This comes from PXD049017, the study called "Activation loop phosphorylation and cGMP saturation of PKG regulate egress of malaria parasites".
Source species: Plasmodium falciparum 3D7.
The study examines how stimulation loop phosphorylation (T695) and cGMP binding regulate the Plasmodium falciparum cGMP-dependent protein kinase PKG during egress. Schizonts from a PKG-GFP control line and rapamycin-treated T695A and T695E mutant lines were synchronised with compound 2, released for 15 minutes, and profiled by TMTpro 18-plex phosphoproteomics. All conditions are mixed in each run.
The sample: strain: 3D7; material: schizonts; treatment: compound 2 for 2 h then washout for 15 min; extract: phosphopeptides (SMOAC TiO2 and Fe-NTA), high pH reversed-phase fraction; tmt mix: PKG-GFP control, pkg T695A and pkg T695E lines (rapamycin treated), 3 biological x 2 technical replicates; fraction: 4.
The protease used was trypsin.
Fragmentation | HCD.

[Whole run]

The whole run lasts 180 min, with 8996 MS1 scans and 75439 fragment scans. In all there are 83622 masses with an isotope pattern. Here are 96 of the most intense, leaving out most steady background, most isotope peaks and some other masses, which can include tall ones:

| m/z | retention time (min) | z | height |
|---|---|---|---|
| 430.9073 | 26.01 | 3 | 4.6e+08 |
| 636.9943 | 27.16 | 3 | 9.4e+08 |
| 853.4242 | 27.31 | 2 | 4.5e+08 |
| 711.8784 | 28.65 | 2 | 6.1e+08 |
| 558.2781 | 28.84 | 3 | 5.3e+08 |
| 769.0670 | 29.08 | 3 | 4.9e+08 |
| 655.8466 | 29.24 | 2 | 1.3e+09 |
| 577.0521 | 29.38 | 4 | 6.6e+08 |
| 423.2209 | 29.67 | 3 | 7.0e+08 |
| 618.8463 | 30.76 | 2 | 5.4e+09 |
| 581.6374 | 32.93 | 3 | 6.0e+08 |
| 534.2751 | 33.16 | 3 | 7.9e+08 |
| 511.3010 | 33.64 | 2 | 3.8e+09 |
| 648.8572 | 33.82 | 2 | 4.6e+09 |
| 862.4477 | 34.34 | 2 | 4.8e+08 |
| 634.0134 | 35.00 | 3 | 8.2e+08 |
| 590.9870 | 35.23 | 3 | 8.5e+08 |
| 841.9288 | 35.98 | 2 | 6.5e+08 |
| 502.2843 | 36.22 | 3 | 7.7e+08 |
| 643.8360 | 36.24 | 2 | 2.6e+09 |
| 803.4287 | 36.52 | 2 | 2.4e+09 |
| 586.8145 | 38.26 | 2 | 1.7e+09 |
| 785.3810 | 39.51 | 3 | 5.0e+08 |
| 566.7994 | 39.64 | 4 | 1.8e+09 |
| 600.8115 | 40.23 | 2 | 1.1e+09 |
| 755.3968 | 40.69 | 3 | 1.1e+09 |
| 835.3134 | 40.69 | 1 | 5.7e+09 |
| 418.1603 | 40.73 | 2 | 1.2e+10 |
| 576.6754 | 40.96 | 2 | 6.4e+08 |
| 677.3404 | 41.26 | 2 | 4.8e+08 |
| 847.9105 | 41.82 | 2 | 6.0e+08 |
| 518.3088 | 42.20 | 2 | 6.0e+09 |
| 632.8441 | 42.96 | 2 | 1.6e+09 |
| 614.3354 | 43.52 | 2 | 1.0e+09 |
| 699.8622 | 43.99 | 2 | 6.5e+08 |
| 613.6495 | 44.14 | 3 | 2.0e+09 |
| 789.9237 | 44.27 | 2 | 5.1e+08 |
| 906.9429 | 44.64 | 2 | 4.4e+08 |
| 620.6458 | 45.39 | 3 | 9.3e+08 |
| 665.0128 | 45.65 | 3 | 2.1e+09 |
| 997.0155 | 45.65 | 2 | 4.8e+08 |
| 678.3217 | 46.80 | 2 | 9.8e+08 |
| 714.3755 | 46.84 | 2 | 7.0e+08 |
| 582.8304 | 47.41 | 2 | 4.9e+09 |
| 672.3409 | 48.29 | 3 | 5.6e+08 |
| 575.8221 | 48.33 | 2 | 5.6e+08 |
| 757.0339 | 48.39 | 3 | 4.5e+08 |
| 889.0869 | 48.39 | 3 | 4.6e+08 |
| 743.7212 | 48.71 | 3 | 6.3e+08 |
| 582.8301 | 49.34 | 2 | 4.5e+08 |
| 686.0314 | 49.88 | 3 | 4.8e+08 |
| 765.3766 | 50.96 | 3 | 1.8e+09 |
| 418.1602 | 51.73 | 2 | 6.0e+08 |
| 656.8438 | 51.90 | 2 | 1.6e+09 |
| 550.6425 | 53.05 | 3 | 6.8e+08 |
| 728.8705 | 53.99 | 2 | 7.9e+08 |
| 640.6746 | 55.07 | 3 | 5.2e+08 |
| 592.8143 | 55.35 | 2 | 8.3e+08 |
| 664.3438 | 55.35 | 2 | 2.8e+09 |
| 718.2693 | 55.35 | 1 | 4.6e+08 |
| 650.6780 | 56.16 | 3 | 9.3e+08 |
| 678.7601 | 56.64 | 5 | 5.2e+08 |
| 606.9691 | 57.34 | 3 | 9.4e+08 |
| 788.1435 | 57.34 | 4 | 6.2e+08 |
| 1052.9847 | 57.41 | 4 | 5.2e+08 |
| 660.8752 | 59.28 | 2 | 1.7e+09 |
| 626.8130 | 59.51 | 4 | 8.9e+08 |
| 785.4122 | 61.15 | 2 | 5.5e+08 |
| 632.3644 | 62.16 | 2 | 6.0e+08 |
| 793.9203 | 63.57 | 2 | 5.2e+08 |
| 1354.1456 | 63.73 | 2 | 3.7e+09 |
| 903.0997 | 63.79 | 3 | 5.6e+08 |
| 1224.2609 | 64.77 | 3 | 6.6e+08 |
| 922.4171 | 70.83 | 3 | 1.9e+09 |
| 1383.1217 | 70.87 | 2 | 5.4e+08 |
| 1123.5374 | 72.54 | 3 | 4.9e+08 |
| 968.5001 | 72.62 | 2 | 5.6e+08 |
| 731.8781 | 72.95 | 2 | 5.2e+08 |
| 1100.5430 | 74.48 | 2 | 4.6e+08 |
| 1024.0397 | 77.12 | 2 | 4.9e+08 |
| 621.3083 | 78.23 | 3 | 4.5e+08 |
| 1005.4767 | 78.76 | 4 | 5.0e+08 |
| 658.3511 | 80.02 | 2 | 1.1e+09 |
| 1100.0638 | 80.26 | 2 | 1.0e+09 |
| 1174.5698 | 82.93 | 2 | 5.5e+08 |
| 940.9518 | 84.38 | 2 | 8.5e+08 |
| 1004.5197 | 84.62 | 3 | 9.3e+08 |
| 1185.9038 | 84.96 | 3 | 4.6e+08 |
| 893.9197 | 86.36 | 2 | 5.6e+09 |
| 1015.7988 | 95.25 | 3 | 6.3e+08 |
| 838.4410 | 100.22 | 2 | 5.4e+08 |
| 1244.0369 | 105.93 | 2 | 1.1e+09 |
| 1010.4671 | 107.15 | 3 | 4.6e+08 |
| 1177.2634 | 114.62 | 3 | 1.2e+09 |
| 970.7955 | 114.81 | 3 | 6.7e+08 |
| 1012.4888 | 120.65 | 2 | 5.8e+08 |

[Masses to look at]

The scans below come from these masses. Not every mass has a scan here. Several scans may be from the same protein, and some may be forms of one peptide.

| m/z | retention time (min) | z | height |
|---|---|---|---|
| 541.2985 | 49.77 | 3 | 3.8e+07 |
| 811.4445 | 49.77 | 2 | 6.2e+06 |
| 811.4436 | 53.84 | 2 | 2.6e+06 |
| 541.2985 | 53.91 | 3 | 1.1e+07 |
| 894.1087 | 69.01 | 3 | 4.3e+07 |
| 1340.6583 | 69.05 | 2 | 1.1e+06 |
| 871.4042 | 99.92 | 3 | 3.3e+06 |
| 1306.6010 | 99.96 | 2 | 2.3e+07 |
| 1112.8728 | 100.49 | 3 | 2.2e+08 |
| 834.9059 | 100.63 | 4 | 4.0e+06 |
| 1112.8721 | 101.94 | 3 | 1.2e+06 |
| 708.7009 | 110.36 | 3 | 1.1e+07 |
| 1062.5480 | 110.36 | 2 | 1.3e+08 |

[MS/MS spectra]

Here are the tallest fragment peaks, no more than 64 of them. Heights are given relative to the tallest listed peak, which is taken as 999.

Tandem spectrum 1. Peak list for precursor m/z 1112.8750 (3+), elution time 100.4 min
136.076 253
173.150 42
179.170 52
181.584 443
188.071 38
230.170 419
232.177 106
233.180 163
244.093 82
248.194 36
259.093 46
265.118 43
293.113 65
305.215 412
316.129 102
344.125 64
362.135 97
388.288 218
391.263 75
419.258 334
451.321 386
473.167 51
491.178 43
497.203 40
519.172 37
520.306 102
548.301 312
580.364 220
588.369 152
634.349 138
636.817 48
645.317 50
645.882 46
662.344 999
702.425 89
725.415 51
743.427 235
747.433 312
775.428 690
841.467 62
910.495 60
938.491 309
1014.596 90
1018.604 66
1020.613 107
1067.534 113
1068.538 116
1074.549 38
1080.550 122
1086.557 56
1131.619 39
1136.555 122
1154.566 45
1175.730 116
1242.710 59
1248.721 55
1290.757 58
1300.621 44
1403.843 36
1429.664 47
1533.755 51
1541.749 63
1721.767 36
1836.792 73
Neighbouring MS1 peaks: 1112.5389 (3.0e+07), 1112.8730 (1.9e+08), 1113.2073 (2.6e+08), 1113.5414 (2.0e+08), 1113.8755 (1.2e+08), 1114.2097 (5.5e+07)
Explained peaks: y1 = 451.321; y2 = 580.364; y3 = 743.427; y4 = 1175.730; y4++ = 588.369; y5 = 1290.757; y5++ = 645.882; y6 = 1403.843; y6++ = 702.425; y8++ = 841.467; b1 = 419.258; b2 = 548.301; b3 = 662.344; b4 = 775.428; b5 = 938.491; b6 = 1067.534; y3-H2O = 725.415; y12-H3PO4++ = 1086.557; b3-NH3 = 645.317; b7-H3PO4 = 1136.555; a1 = 391.263; a2 = 520.306; a3 = 634.349; a4 = 747.433; a5 = 910.495; int EN = 244.093; int EE = 259.093; int YE-CO = 265.118; int YE = 293.113; Imm-Y = 136.076; intact tag = 305.215; b6 isotope = 1068.538
What it could be:
- (+304.21)-NENIYES(+79.97)YEEYDIDK(+304.21)YEK(+304.21)	65%
- (+304.21)-NENIYESY(+79.97)EEYDIDK(+304.21)YEK(+304.21)	25%
- (+304.21)-NENIYESYEEY(+79.97)DIDK(+304.21)YEK(+304.21)	10%

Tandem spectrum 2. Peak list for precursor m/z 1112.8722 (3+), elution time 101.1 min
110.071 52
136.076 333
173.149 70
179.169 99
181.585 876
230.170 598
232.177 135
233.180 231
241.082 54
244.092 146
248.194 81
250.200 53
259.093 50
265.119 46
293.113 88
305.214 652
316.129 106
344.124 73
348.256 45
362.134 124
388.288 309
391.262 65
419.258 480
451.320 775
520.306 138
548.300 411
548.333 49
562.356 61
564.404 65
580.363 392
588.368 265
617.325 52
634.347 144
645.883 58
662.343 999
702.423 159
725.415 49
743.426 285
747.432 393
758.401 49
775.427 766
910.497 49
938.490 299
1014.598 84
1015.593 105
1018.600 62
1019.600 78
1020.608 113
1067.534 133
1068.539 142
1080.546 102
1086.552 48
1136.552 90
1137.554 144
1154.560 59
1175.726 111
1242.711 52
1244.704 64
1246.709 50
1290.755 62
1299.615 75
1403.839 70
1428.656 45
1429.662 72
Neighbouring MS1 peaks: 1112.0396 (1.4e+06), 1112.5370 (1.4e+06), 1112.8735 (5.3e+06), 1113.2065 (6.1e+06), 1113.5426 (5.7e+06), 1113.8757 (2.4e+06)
Explained peaks: y1 = 451.320; y2 = 580.363; y3 = 743.426; y4 = 1175.726; y4++ = 588.368; y5 = 1290.755; y5++ = 645.883; y6 = 1403.839; y6++ = 702.423; b1 = 419.258; b2 = 548.300; b3 = 662.343; b4 = 775.427; b5 = 938.490; b6 = 1067.534; y2-H2O = 562.356; y3-H2O = 725.415; y12-H3PO4++ = 1086.552; b4-NH3 = 758.401; b7-H3PO4 = 1136.552; b8-H3PO4 = 1299.615; b9-H3PO4 = 1428.656; a1 = 391.262; a2 = 520.306; a3 = 634.347; a4 = 747.432; a5 = 910.497; int EE-H2O = 241.082; int EN = 244.092; int EE = 259.093; int YE-CO = 265.119; int YE = 293.113; int DK(+304.21) = 548.333; Imm-Y = 136.076; intact tag = 305.214; b6 isotope = 1068.539; b9-H3PO4 isotope = 1429.662
What it could be:
- (+304.21)-NENIYES(+79.97)YEEYDIDK(+304.21)YEK(+304.21)	90%
- (+304.21)-NENIYESYEEY(+79.97)DIDK(+304.21)YEK(+304.21)	5%

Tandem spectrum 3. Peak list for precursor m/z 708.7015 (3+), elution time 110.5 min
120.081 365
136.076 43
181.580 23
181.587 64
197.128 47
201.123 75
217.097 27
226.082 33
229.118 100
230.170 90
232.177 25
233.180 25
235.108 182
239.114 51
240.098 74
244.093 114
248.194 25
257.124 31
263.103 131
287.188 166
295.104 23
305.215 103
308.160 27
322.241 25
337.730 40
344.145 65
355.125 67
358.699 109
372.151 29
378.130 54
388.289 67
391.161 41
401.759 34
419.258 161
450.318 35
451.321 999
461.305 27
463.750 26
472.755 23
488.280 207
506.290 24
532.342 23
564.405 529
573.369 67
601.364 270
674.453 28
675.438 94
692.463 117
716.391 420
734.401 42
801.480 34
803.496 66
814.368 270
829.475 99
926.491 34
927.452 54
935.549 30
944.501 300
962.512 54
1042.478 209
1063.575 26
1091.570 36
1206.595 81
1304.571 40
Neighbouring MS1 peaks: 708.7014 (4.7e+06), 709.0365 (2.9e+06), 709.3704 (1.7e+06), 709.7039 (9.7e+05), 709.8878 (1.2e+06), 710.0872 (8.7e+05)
Explained peaks: y1 = 451.321; y2 = 564.405; y3 = 692.463; y5 = 935.549; b1 = 419.258; b4 = 814.368; b5 = 927.452; b6 = 1042.478; b8 = 1304.571; y3-H2O = 674.453; y3-NH3 = 675.438; y4-NH3 = 803.496; b2-H3PO4 = 488.280; b3-H3PO4 = 601.364; b4-H3PO4 = 716.391; b5-H3PO4 = 829.475; b6-H3PO4 = 944.501; b7-H3PO4 = 1091.570; b8-H3PO4 = 1206.595; int ID-CO = 201.123; int ID = 229.118; int DF-CO = 235.108; int DQ = 244.093; int QQ = 257.124; int DF = 263.103; int DLD = 344.145; int DQQ = 372.151; int DFD = 378.130; int FDQ = 391.161; Imm-F = 120.081; intact tag = 305.215
What it could be:
- (+304.21)-NS(+79.97)IDLDFDQQIK(+304.21)	99%

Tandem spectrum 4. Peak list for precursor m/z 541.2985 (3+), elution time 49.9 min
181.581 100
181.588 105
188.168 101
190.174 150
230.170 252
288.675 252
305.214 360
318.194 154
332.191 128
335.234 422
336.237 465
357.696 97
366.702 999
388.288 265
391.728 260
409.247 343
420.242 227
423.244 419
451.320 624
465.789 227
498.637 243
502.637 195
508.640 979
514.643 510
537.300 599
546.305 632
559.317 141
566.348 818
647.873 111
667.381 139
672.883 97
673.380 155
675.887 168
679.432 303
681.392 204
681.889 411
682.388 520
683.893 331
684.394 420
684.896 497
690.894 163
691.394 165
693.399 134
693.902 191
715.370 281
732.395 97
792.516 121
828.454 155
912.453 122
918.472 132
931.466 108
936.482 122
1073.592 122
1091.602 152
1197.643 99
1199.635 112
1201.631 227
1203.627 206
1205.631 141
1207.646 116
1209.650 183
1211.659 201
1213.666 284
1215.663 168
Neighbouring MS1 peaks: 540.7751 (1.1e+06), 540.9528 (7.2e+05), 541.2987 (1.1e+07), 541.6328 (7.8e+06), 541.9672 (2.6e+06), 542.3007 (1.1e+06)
Explained peaks: y1 = 451.320; y2 = 566.348; y3 = 679.432; y4 = 792.516; b1 = 420.242; b2++ = 288.675; b3++ = 332.191; b2-NH3 = 559.317; b4-H3PO4 = 732.395; b4-H3PO4++ = 366.702; b5-H3PO4++ = 423.244; b7-H3PO4 = 1073.592; b7-H3PO4++ = 537.300; precursor-H3PO4+++ = 508.640; intact tag = 305.214
What it could be:
- (+304.21)-DRSS(+79.97)LIDK(+304.21)	95%
- (+304.21)-DRS(+79.97)SLIDK(+304.21)	5%

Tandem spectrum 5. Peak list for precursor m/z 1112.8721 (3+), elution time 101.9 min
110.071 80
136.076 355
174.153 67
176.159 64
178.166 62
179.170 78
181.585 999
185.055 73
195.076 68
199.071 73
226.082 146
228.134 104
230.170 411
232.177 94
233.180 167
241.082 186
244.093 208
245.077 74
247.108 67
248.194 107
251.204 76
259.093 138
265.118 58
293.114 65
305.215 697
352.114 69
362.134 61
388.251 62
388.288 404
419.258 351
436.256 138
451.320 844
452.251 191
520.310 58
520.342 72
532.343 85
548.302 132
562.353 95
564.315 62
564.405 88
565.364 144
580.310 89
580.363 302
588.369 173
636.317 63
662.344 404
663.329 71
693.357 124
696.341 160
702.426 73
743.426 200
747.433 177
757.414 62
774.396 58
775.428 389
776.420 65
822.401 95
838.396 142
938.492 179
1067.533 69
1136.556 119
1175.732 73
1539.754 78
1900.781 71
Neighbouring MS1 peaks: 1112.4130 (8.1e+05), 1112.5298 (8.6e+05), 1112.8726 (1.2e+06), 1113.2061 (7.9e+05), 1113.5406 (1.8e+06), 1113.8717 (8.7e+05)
The same precursor as scan 2. The peaks in common include scan 2's b5, b6, y1, y2, y3, y4, y4++ and y6++.
Explained peaks: y1 = 451.320; y2 = 580.363; y3 = 743.426; y4 = 1175.732; y4++ = 588.369; y6++ = 702.426; b1 = 419.258; b2 = 548.302; b3 = 662.344; b4 = 775.428; b5 = 938.492; b6 = 1067.533; y2-H2O = 562.353; b4-H2O = 757.414; b7-H3PO4 = 1136.556; a2 = 520.310; a4 = 747.433; Imm-Y = 136.076; intact tag = 305.215
What it could be:
- (+304.21)-NENIYES(+79.97)YEEYDIDK(+304.21)YEK(+304.21)	85%
- (+304.21)-NENIYESYEEY(+79.97)DIDK(+304.21)YEK(+304.21)	5%
- (+304.21)-NENIYESY(+79.97)EEYDIDK(+304.21)YEK(+304.21)	5%

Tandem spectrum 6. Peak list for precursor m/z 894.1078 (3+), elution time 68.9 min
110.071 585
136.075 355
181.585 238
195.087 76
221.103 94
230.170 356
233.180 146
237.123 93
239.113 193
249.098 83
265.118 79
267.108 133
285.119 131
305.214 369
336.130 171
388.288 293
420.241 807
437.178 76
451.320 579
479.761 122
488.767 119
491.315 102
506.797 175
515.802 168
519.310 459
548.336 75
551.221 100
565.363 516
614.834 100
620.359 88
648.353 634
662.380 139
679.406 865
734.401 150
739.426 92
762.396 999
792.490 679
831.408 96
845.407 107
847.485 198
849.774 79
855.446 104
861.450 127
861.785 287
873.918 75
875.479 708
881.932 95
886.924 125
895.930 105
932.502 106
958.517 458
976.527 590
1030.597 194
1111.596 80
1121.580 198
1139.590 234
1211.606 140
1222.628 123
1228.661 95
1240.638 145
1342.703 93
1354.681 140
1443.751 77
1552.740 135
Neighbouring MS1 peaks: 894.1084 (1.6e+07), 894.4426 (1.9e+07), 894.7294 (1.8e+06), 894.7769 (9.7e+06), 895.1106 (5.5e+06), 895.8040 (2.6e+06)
Explained peaks: y1 = 451.320; y2 = 565.363; y3 = 679.406; y4 = 792.490; y6 = 1030.597; y6++ = 515.802; b1 = 420.241; b2 = 519.310; b3 = 648.353; b4 = 762.396; b5 = 875.479; b6 = 976.527; b7 = 1139.590; b8 = 1240.638; b9 = 1354.681; y2-NH3 = 548.336; y3-NH3 = 662.380; y6-H2O++ = 506.797; y8-H3PO4 = 1228.661; y8-H3PO4++ = 614.834; y9-H3PO4 = 1342.703; y10-H3PO4 = 1443.751; b6-H2O = 958.517; b7-H2O = 1121.580; b8-H2O = 1222.628; b11-H3PO4 = 1552.740; b12-H3PO4++ = 845.407; b13-H3PO4++ = 895.930; a2 = 491.315; a3 = 620.359; a4 = 734.401; a5 = 847.485; a7 = 1111.596; precursor-H3PO4+++ = 861.450; int HT-H2O = 221.103; int TY-CO = 237.123; int HT = 239.113; int EH-H2O = 249.098; int TY = 265.118; int EH = 267.108; Imm-H = 110.071; Imm-Y = 136.075; intact tag = 305.214; precursor-H3PO4+++ isotope = 861.785
What it could be:
- (+304.21)-DVENLTYTNS(+79.97)EHTLNNK(+304.21)	99%

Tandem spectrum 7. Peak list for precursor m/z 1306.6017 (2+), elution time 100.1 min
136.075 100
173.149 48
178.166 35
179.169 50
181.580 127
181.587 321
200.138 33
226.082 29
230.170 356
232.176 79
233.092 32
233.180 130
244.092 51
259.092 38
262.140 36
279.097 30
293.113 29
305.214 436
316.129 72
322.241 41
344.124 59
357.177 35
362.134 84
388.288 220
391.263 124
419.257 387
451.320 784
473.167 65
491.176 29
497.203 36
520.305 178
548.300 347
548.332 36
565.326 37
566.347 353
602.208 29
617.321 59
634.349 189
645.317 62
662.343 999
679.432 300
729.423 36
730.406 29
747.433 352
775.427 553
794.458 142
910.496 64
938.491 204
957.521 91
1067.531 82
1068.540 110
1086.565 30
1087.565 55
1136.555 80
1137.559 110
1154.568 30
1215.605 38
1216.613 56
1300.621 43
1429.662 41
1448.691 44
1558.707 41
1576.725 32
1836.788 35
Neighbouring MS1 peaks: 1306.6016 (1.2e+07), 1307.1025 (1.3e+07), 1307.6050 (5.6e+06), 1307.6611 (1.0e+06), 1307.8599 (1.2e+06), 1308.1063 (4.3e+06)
Relative to scan 5, this peptide measures about 724.41 Da lighter. The peaks in common include scan 5's b1, b2, b3, b4, b5, b6 and y1.
Explained peaks: y1 = 451.320; y2 = 566.347; y3 = 679.432; y4 = 794.458; y5 = 957.521; y6 = 1086.565; y7 = 1215.605; b1 = 419.257; b2 = 548.300; b3 = 662.343; b4 = 775.427; b5 = 938.491; b6 = 1067.531; y2-H2O = 548.332; y10-H3PO4 = 1576.725; b3-NH3 = 645.317; b7-H3PO4 = 1136.555; a1 = 391.263; a2 = 520.305; a3 = 634.349; a4 = 747.433; a5 = 910.496; int EN-H2O = 226.082; int EN = 244.092; int EE = 259.092; int YD = 279.097; int YE = 293.113; int ENI = 357.177; Imm-Y = 136.075; intact tag = 305.214; b7-H3PO4 isotope = 1137.559; y7 isotope = 1216.613
What it could be:
- (+304.21)-NENIYES(+79.97)YEEYDIDK(+304.21)	85%
- (+304.21)-NENIYESY(+79.97)EEYDIDK(+304.21)	15%

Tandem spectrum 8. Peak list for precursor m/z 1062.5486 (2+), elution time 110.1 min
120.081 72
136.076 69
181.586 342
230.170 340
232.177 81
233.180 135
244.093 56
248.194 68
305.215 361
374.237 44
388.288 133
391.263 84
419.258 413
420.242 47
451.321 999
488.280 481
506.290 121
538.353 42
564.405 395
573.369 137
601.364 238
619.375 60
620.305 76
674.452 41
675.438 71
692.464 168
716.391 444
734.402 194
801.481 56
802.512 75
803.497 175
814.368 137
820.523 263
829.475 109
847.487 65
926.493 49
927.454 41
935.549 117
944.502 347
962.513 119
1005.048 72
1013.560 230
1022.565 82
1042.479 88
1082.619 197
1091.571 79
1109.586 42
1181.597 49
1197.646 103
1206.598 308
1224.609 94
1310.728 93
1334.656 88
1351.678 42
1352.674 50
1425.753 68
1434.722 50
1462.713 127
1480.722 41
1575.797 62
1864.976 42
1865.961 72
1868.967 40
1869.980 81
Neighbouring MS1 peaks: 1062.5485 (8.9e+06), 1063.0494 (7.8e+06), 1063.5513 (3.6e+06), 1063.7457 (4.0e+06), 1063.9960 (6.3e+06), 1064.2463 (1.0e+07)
Same neutral mass as scan 3, at another charge and at about the same time. Shared peaks include that scan's b1, b4, b5, b6, y1, y2, y3 and y5.
Explained peaks: y1 = 451.321; y2 = 564.405; y3 = 692.464; y4 = 820.523; y5 = 935.549; y6 = 1082.619; y7 = 1197.646; y8 = 1310.728; y9 = 1425.753; b1 = 419.258; b4 = 814.368; b5 = 927.454; b6 = 1042.479; y3-H2O = 674.452; y3-NH3 = 675.438; y4-H2O = 802.512; y4-NH3 = 803.497; b2-H3PO4 = 488.280; b3-H3PO4 = 601.364; b4-H3PO4 = 716.391; b5-H3PO4 = 829.475; b6-H3PO4 = 944.502; b7-H3PO4 = 1091.571; b8-H3PO4 = 1206.598; b9-H3PO4 = 1334.656; b10-H3PO4 = 1462.713; b11-H3PO4 = 1575.797; a1 = 391.263; precursor-H3PO4++ = 1013.560; int DQ = 244.093; Imm-F = 120.081; intact tag = 305.215
What it could be:
- (+304.21)-NS(+79.97)IDLDFDQQIK(+304.21)	99%

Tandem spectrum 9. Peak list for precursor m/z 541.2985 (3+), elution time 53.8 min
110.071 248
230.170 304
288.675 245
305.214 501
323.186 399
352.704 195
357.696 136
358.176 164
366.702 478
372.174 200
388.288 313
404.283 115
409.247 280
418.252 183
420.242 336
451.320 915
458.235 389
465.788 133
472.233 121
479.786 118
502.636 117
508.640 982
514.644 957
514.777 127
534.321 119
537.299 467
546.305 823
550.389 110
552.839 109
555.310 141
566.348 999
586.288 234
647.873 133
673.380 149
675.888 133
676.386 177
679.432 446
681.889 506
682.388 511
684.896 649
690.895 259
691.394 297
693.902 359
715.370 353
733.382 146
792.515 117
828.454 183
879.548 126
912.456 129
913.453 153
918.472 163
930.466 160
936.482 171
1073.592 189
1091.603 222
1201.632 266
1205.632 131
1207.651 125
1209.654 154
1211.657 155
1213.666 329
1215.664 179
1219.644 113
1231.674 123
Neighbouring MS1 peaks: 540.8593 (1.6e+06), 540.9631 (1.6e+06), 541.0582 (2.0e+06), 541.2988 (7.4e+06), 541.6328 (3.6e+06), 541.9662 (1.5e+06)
Same precursor as scan 4, but 4 min later. A modification may sit on another residue here, which would move the fragments between the two sites. Recurring here: that scan's b1, b2++, y1, y2, y3 and y4.
Explained peaks: y1 = 451.320; y2 = 566.348; y3 = 679.432; y4 = 792.515; y5 = 879.548; b1 = 420.242; b2++ = 288.675; b3++ = 372.174; b5++ = 472.233; b7++ = 586.288; y6-H2O++ = 514.777; y7-H3PO4++ = 552.839; b3-H3PO4++ = 323.186; b4-H3PO4++ = 366.702; b6-H3PO4++ = 479.786; b7-H3PO4 = 1073.592; b7-H3PO4++ = 537.299; precursor-H3PO4+++ = 508.640; intact tag = 305.214
What it could be:
- (+304.21)-DRS(+79.97)SLIDK(+304.21)	99%

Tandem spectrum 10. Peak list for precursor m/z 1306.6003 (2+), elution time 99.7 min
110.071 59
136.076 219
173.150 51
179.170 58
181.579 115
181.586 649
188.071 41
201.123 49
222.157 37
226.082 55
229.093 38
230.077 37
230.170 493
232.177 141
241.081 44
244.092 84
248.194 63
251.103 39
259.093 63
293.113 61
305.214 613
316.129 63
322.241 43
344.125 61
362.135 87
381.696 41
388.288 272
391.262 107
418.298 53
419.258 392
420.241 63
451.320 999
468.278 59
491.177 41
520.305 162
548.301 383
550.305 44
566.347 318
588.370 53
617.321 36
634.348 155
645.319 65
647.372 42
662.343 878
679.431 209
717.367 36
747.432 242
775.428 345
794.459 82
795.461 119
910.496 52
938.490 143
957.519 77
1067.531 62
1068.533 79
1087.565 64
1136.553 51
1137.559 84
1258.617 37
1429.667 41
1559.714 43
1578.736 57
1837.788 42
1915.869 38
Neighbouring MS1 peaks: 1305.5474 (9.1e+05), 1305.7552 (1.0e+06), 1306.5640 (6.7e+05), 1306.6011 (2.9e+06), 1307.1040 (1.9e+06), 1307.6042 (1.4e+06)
Same precursor as scan 7 and at about the same time. Recurring here: scan 7's b4, b5, b6, y1, y2, y3, y4 and y5.
Explained peaks: y1 = 451.320; y2 = 566.347; y3 = 679.431; y4 = 794.459; y5 = 957.519; y11 = 1837.788; b1 = 419.258; b2 = 548.301; b3 = 662.343; b4 = 775.428; b5 = 938.490; b6 = 1067.531; b3-NH3 = 645.319; b7-H3PO4 = 1136.553; a1 = 391.262; a2 = 520.305; a3 = 634.348; a4 = 747.432; a5 = 910.496; int EN-H2O = 226.082; int EE-H2O = 241.081; int EN = 244.092; int EE = 259.093; int YE = 293.113; Imm-Y = 136.076; intact tag = 305.214; b6 isotope = 1068.533
What it could be:
- (+304.21)-NENIYES(+79.97)YEEYDIDK(+304.21)	55%
- (+304.21)-NENIYESY(+79.97)EEYDIDK(+304.21)	40%

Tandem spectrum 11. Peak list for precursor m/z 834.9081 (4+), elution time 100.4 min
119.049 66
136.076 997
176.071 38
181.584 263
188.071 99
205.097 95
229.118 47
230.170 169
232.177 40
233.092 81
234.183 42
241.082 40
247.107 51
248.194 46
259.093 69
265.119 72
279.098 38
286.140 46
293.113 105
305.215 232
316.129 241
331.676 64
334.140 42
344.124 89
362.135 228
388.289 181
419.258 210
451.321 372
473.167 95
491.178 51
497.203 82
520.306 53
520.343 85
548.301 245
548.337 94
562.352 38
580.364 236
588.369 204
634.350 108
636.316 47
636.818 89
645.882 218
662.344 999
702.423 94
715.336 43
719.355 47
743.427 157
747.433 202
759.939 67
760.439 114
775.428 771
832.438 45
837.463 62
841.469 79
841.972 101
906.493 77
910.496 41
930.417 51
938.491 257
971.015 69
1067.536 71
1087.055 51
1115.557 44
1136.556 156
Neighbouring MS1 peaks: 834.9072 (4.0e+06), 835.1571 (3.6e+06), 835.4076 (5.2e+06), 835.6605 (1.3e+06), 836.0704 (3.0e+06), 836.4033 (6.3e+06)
Same neutral mass as scan 2, at another charge. The peaks in common include scan 2's b5, b6, y1, y2, y3, y4++, y5++ and y6++.
Explained peaks: y1 = 451.321; y2 = 580.364; y3 = 743.427; y4++ = 588.369; y5++ = 645.882; y6++ = 702.423; y7++ = 759.939; y8++ = 841.469; b1 = 419.258; b2 = 548.301; b3 = 662.344; b4 = 775.428; b5 = 938.491; b6 = 1067.536; y2-H2O = 562.352; b7-H3PO4 = 1136.556; a2 = 520.306; a3 = 634.350; a4 = 747.433; a5 = 910.496; int DI = 229.118; int EE-H2O = 241.082; int EE = 259.093; int YE-CO = 265.119; int YD = 279.098; int YE = 293.113; int DK(+304.21)-CO = 520.343; int DK(+304.21) = 548.337; Imm-Y = 136.076; intact tag = 305.215; y7++ isotope = 760.439; y8++ isotope = 841.972
What it could be:
- (+304.21)-NENIYES(+79.97)YEEYDIDK(+304.21)YEK(+304.21)	85%
- (+304.21)-NENIYESY(+79.97)EEYDIDK(+304.21)YEK(+304.21)	10%

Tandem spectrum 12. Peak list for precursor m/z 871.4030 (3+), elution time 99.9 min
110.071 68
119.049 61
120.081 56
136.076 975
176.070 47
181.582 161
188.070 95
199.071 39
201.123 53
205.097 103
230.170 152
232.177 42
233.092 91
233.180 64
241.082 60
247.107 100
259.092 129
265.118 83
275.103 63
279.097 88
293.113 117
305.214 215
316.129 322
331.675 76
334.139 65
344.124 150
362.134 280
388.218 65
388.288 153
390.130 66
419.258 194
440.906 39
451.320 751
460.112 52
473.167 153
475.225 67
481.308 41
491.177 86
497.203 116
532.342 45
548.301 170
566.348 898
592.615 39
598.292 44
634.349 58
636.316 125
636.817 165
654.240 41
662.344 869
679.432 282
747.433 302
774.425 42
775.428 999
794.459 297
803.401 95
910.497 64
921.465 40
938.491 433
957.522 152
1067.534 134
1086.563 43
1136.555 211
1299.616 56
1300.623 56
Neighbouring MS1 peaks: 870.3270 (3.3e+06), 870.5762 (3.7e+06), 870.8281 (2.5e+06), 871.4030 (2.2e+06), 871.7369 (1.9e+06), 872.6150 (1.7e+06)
Same neutral mass as scan 7, in a different charge state and at about the same time. Recurring here: that scan's b5, b6, y1, y2, y3, y4, y5 and y6.
Explained peaks: y1 = 451.320; y2 = 566.348; y3 = 679.432; y4 = 794.459; y5 = 957.522; y6 = 1086.563; b1 = 419.258; b2 = 548.301; b3 = 662.344; b4 = 775.428; b5 = 938.491; b6 = 1067.534; b5-NH3 = 921.465; b7-H3PO4 = 1136.555; b8-H3PO4 = 1299.616; a3 = 634.349; a4 = 747.433; a5 = 910.497; int EE-H2O = 241.082; int EE = 259.092; int YE-CO = 265.118; int YE-H2O = 275.103; int YD = 279.097; int YE = 293.113; int YES(+79.97) = 460.112; Imm-Y = 136.076; intact tag = 305.214; b8-H3PO4 isotope = 1300.623
What it could be:
- (+304.21)-NENIYES(+79.97)YEEYDIDK(+304.21)	98%

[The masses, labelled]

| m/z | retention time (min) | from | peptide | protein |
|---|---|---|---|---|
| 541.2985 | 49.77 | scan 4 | (+304.21)-DRSS(+79.97)LIDK(+304.21) (site uncertain) | Uncharacterized protein (O77324) |
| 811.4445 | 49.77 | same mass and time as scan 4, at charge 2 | (+304.21)-DRSS(+79.97)LIDK(+304.21) (site uncertain) | Uncharacterized protein (O77324) |
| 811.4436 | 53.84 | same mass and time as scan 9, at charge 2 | (+304.21)-DRS(+79.97)SLIDK(+304.21) | Uncharacterized protein (O77324) |
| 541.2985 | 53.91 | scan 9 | (+304.21)-DRS(+79.97)SLIDK(+304.21) | Uncharacterized protein (O77324) |
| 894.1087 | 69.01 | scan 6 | (+304.21)-DVENLTYTNS(+79.97)EHTLNNK(+304.21) | Uncharacterized protein (O77324) |
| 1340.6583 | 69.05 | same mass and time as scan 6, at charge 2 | (+304.21)-DVENLTYTNS(+79.97)EHTLNNK(+304.21) | Uncharacterized protein (O77324) |
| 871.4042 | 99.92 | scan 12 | (+304.21)-NENIYES(+79.97)YEEYDIDK(+304.21) | Uncharacterized protein (O77324) |
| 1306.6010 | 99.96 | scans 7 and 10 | (+304.21)-NENIYES(+79.97)YEEYDIDK(+304.21) (site uncertain) | Uncharacterized protein (O77324) |
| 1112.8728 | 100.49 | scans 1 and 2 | (+304.21)-NENIYES(+79.97)YEEYDIDK(+304.21)YEK(+304.21) (site uncertain) | Uncharacterized protein (O77324) |
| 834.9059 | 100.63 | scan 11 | (+304.21)-NENIYES(+79.97)YEEYDIDK(+304.21)YEK(+304.21) (site uncertain) | Uncharacterized protein (O77324) |
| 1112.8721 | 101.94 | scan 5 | (+304.21)-NENIYES(+79.97)YEEYDIDK(+304.21)YEK(+304.21) (site uncertain) | Uncharacterized protein (O77324) |
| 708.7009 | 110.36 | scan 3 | (+304.21)-NS(+79.97)IDLDFDQQIK(+304.21) | Uncharacterized protein (O77324) |
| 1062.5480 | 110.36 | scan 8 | (+304.21)-NS(+79.97)IDLDFDQQIK(+304.21) | Uncharacterized protein (O77324) |

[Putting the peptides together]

- Scans 1, 2, 3, 4, 5, 6, 7, 8, 9, 10, 11 and 12: 5 peptides of Uncharacterized protein (PF3D7_0308300, O77324). These scans cover residues 45-52, 64-81, 146-162 and 169-180 of its 337 residues.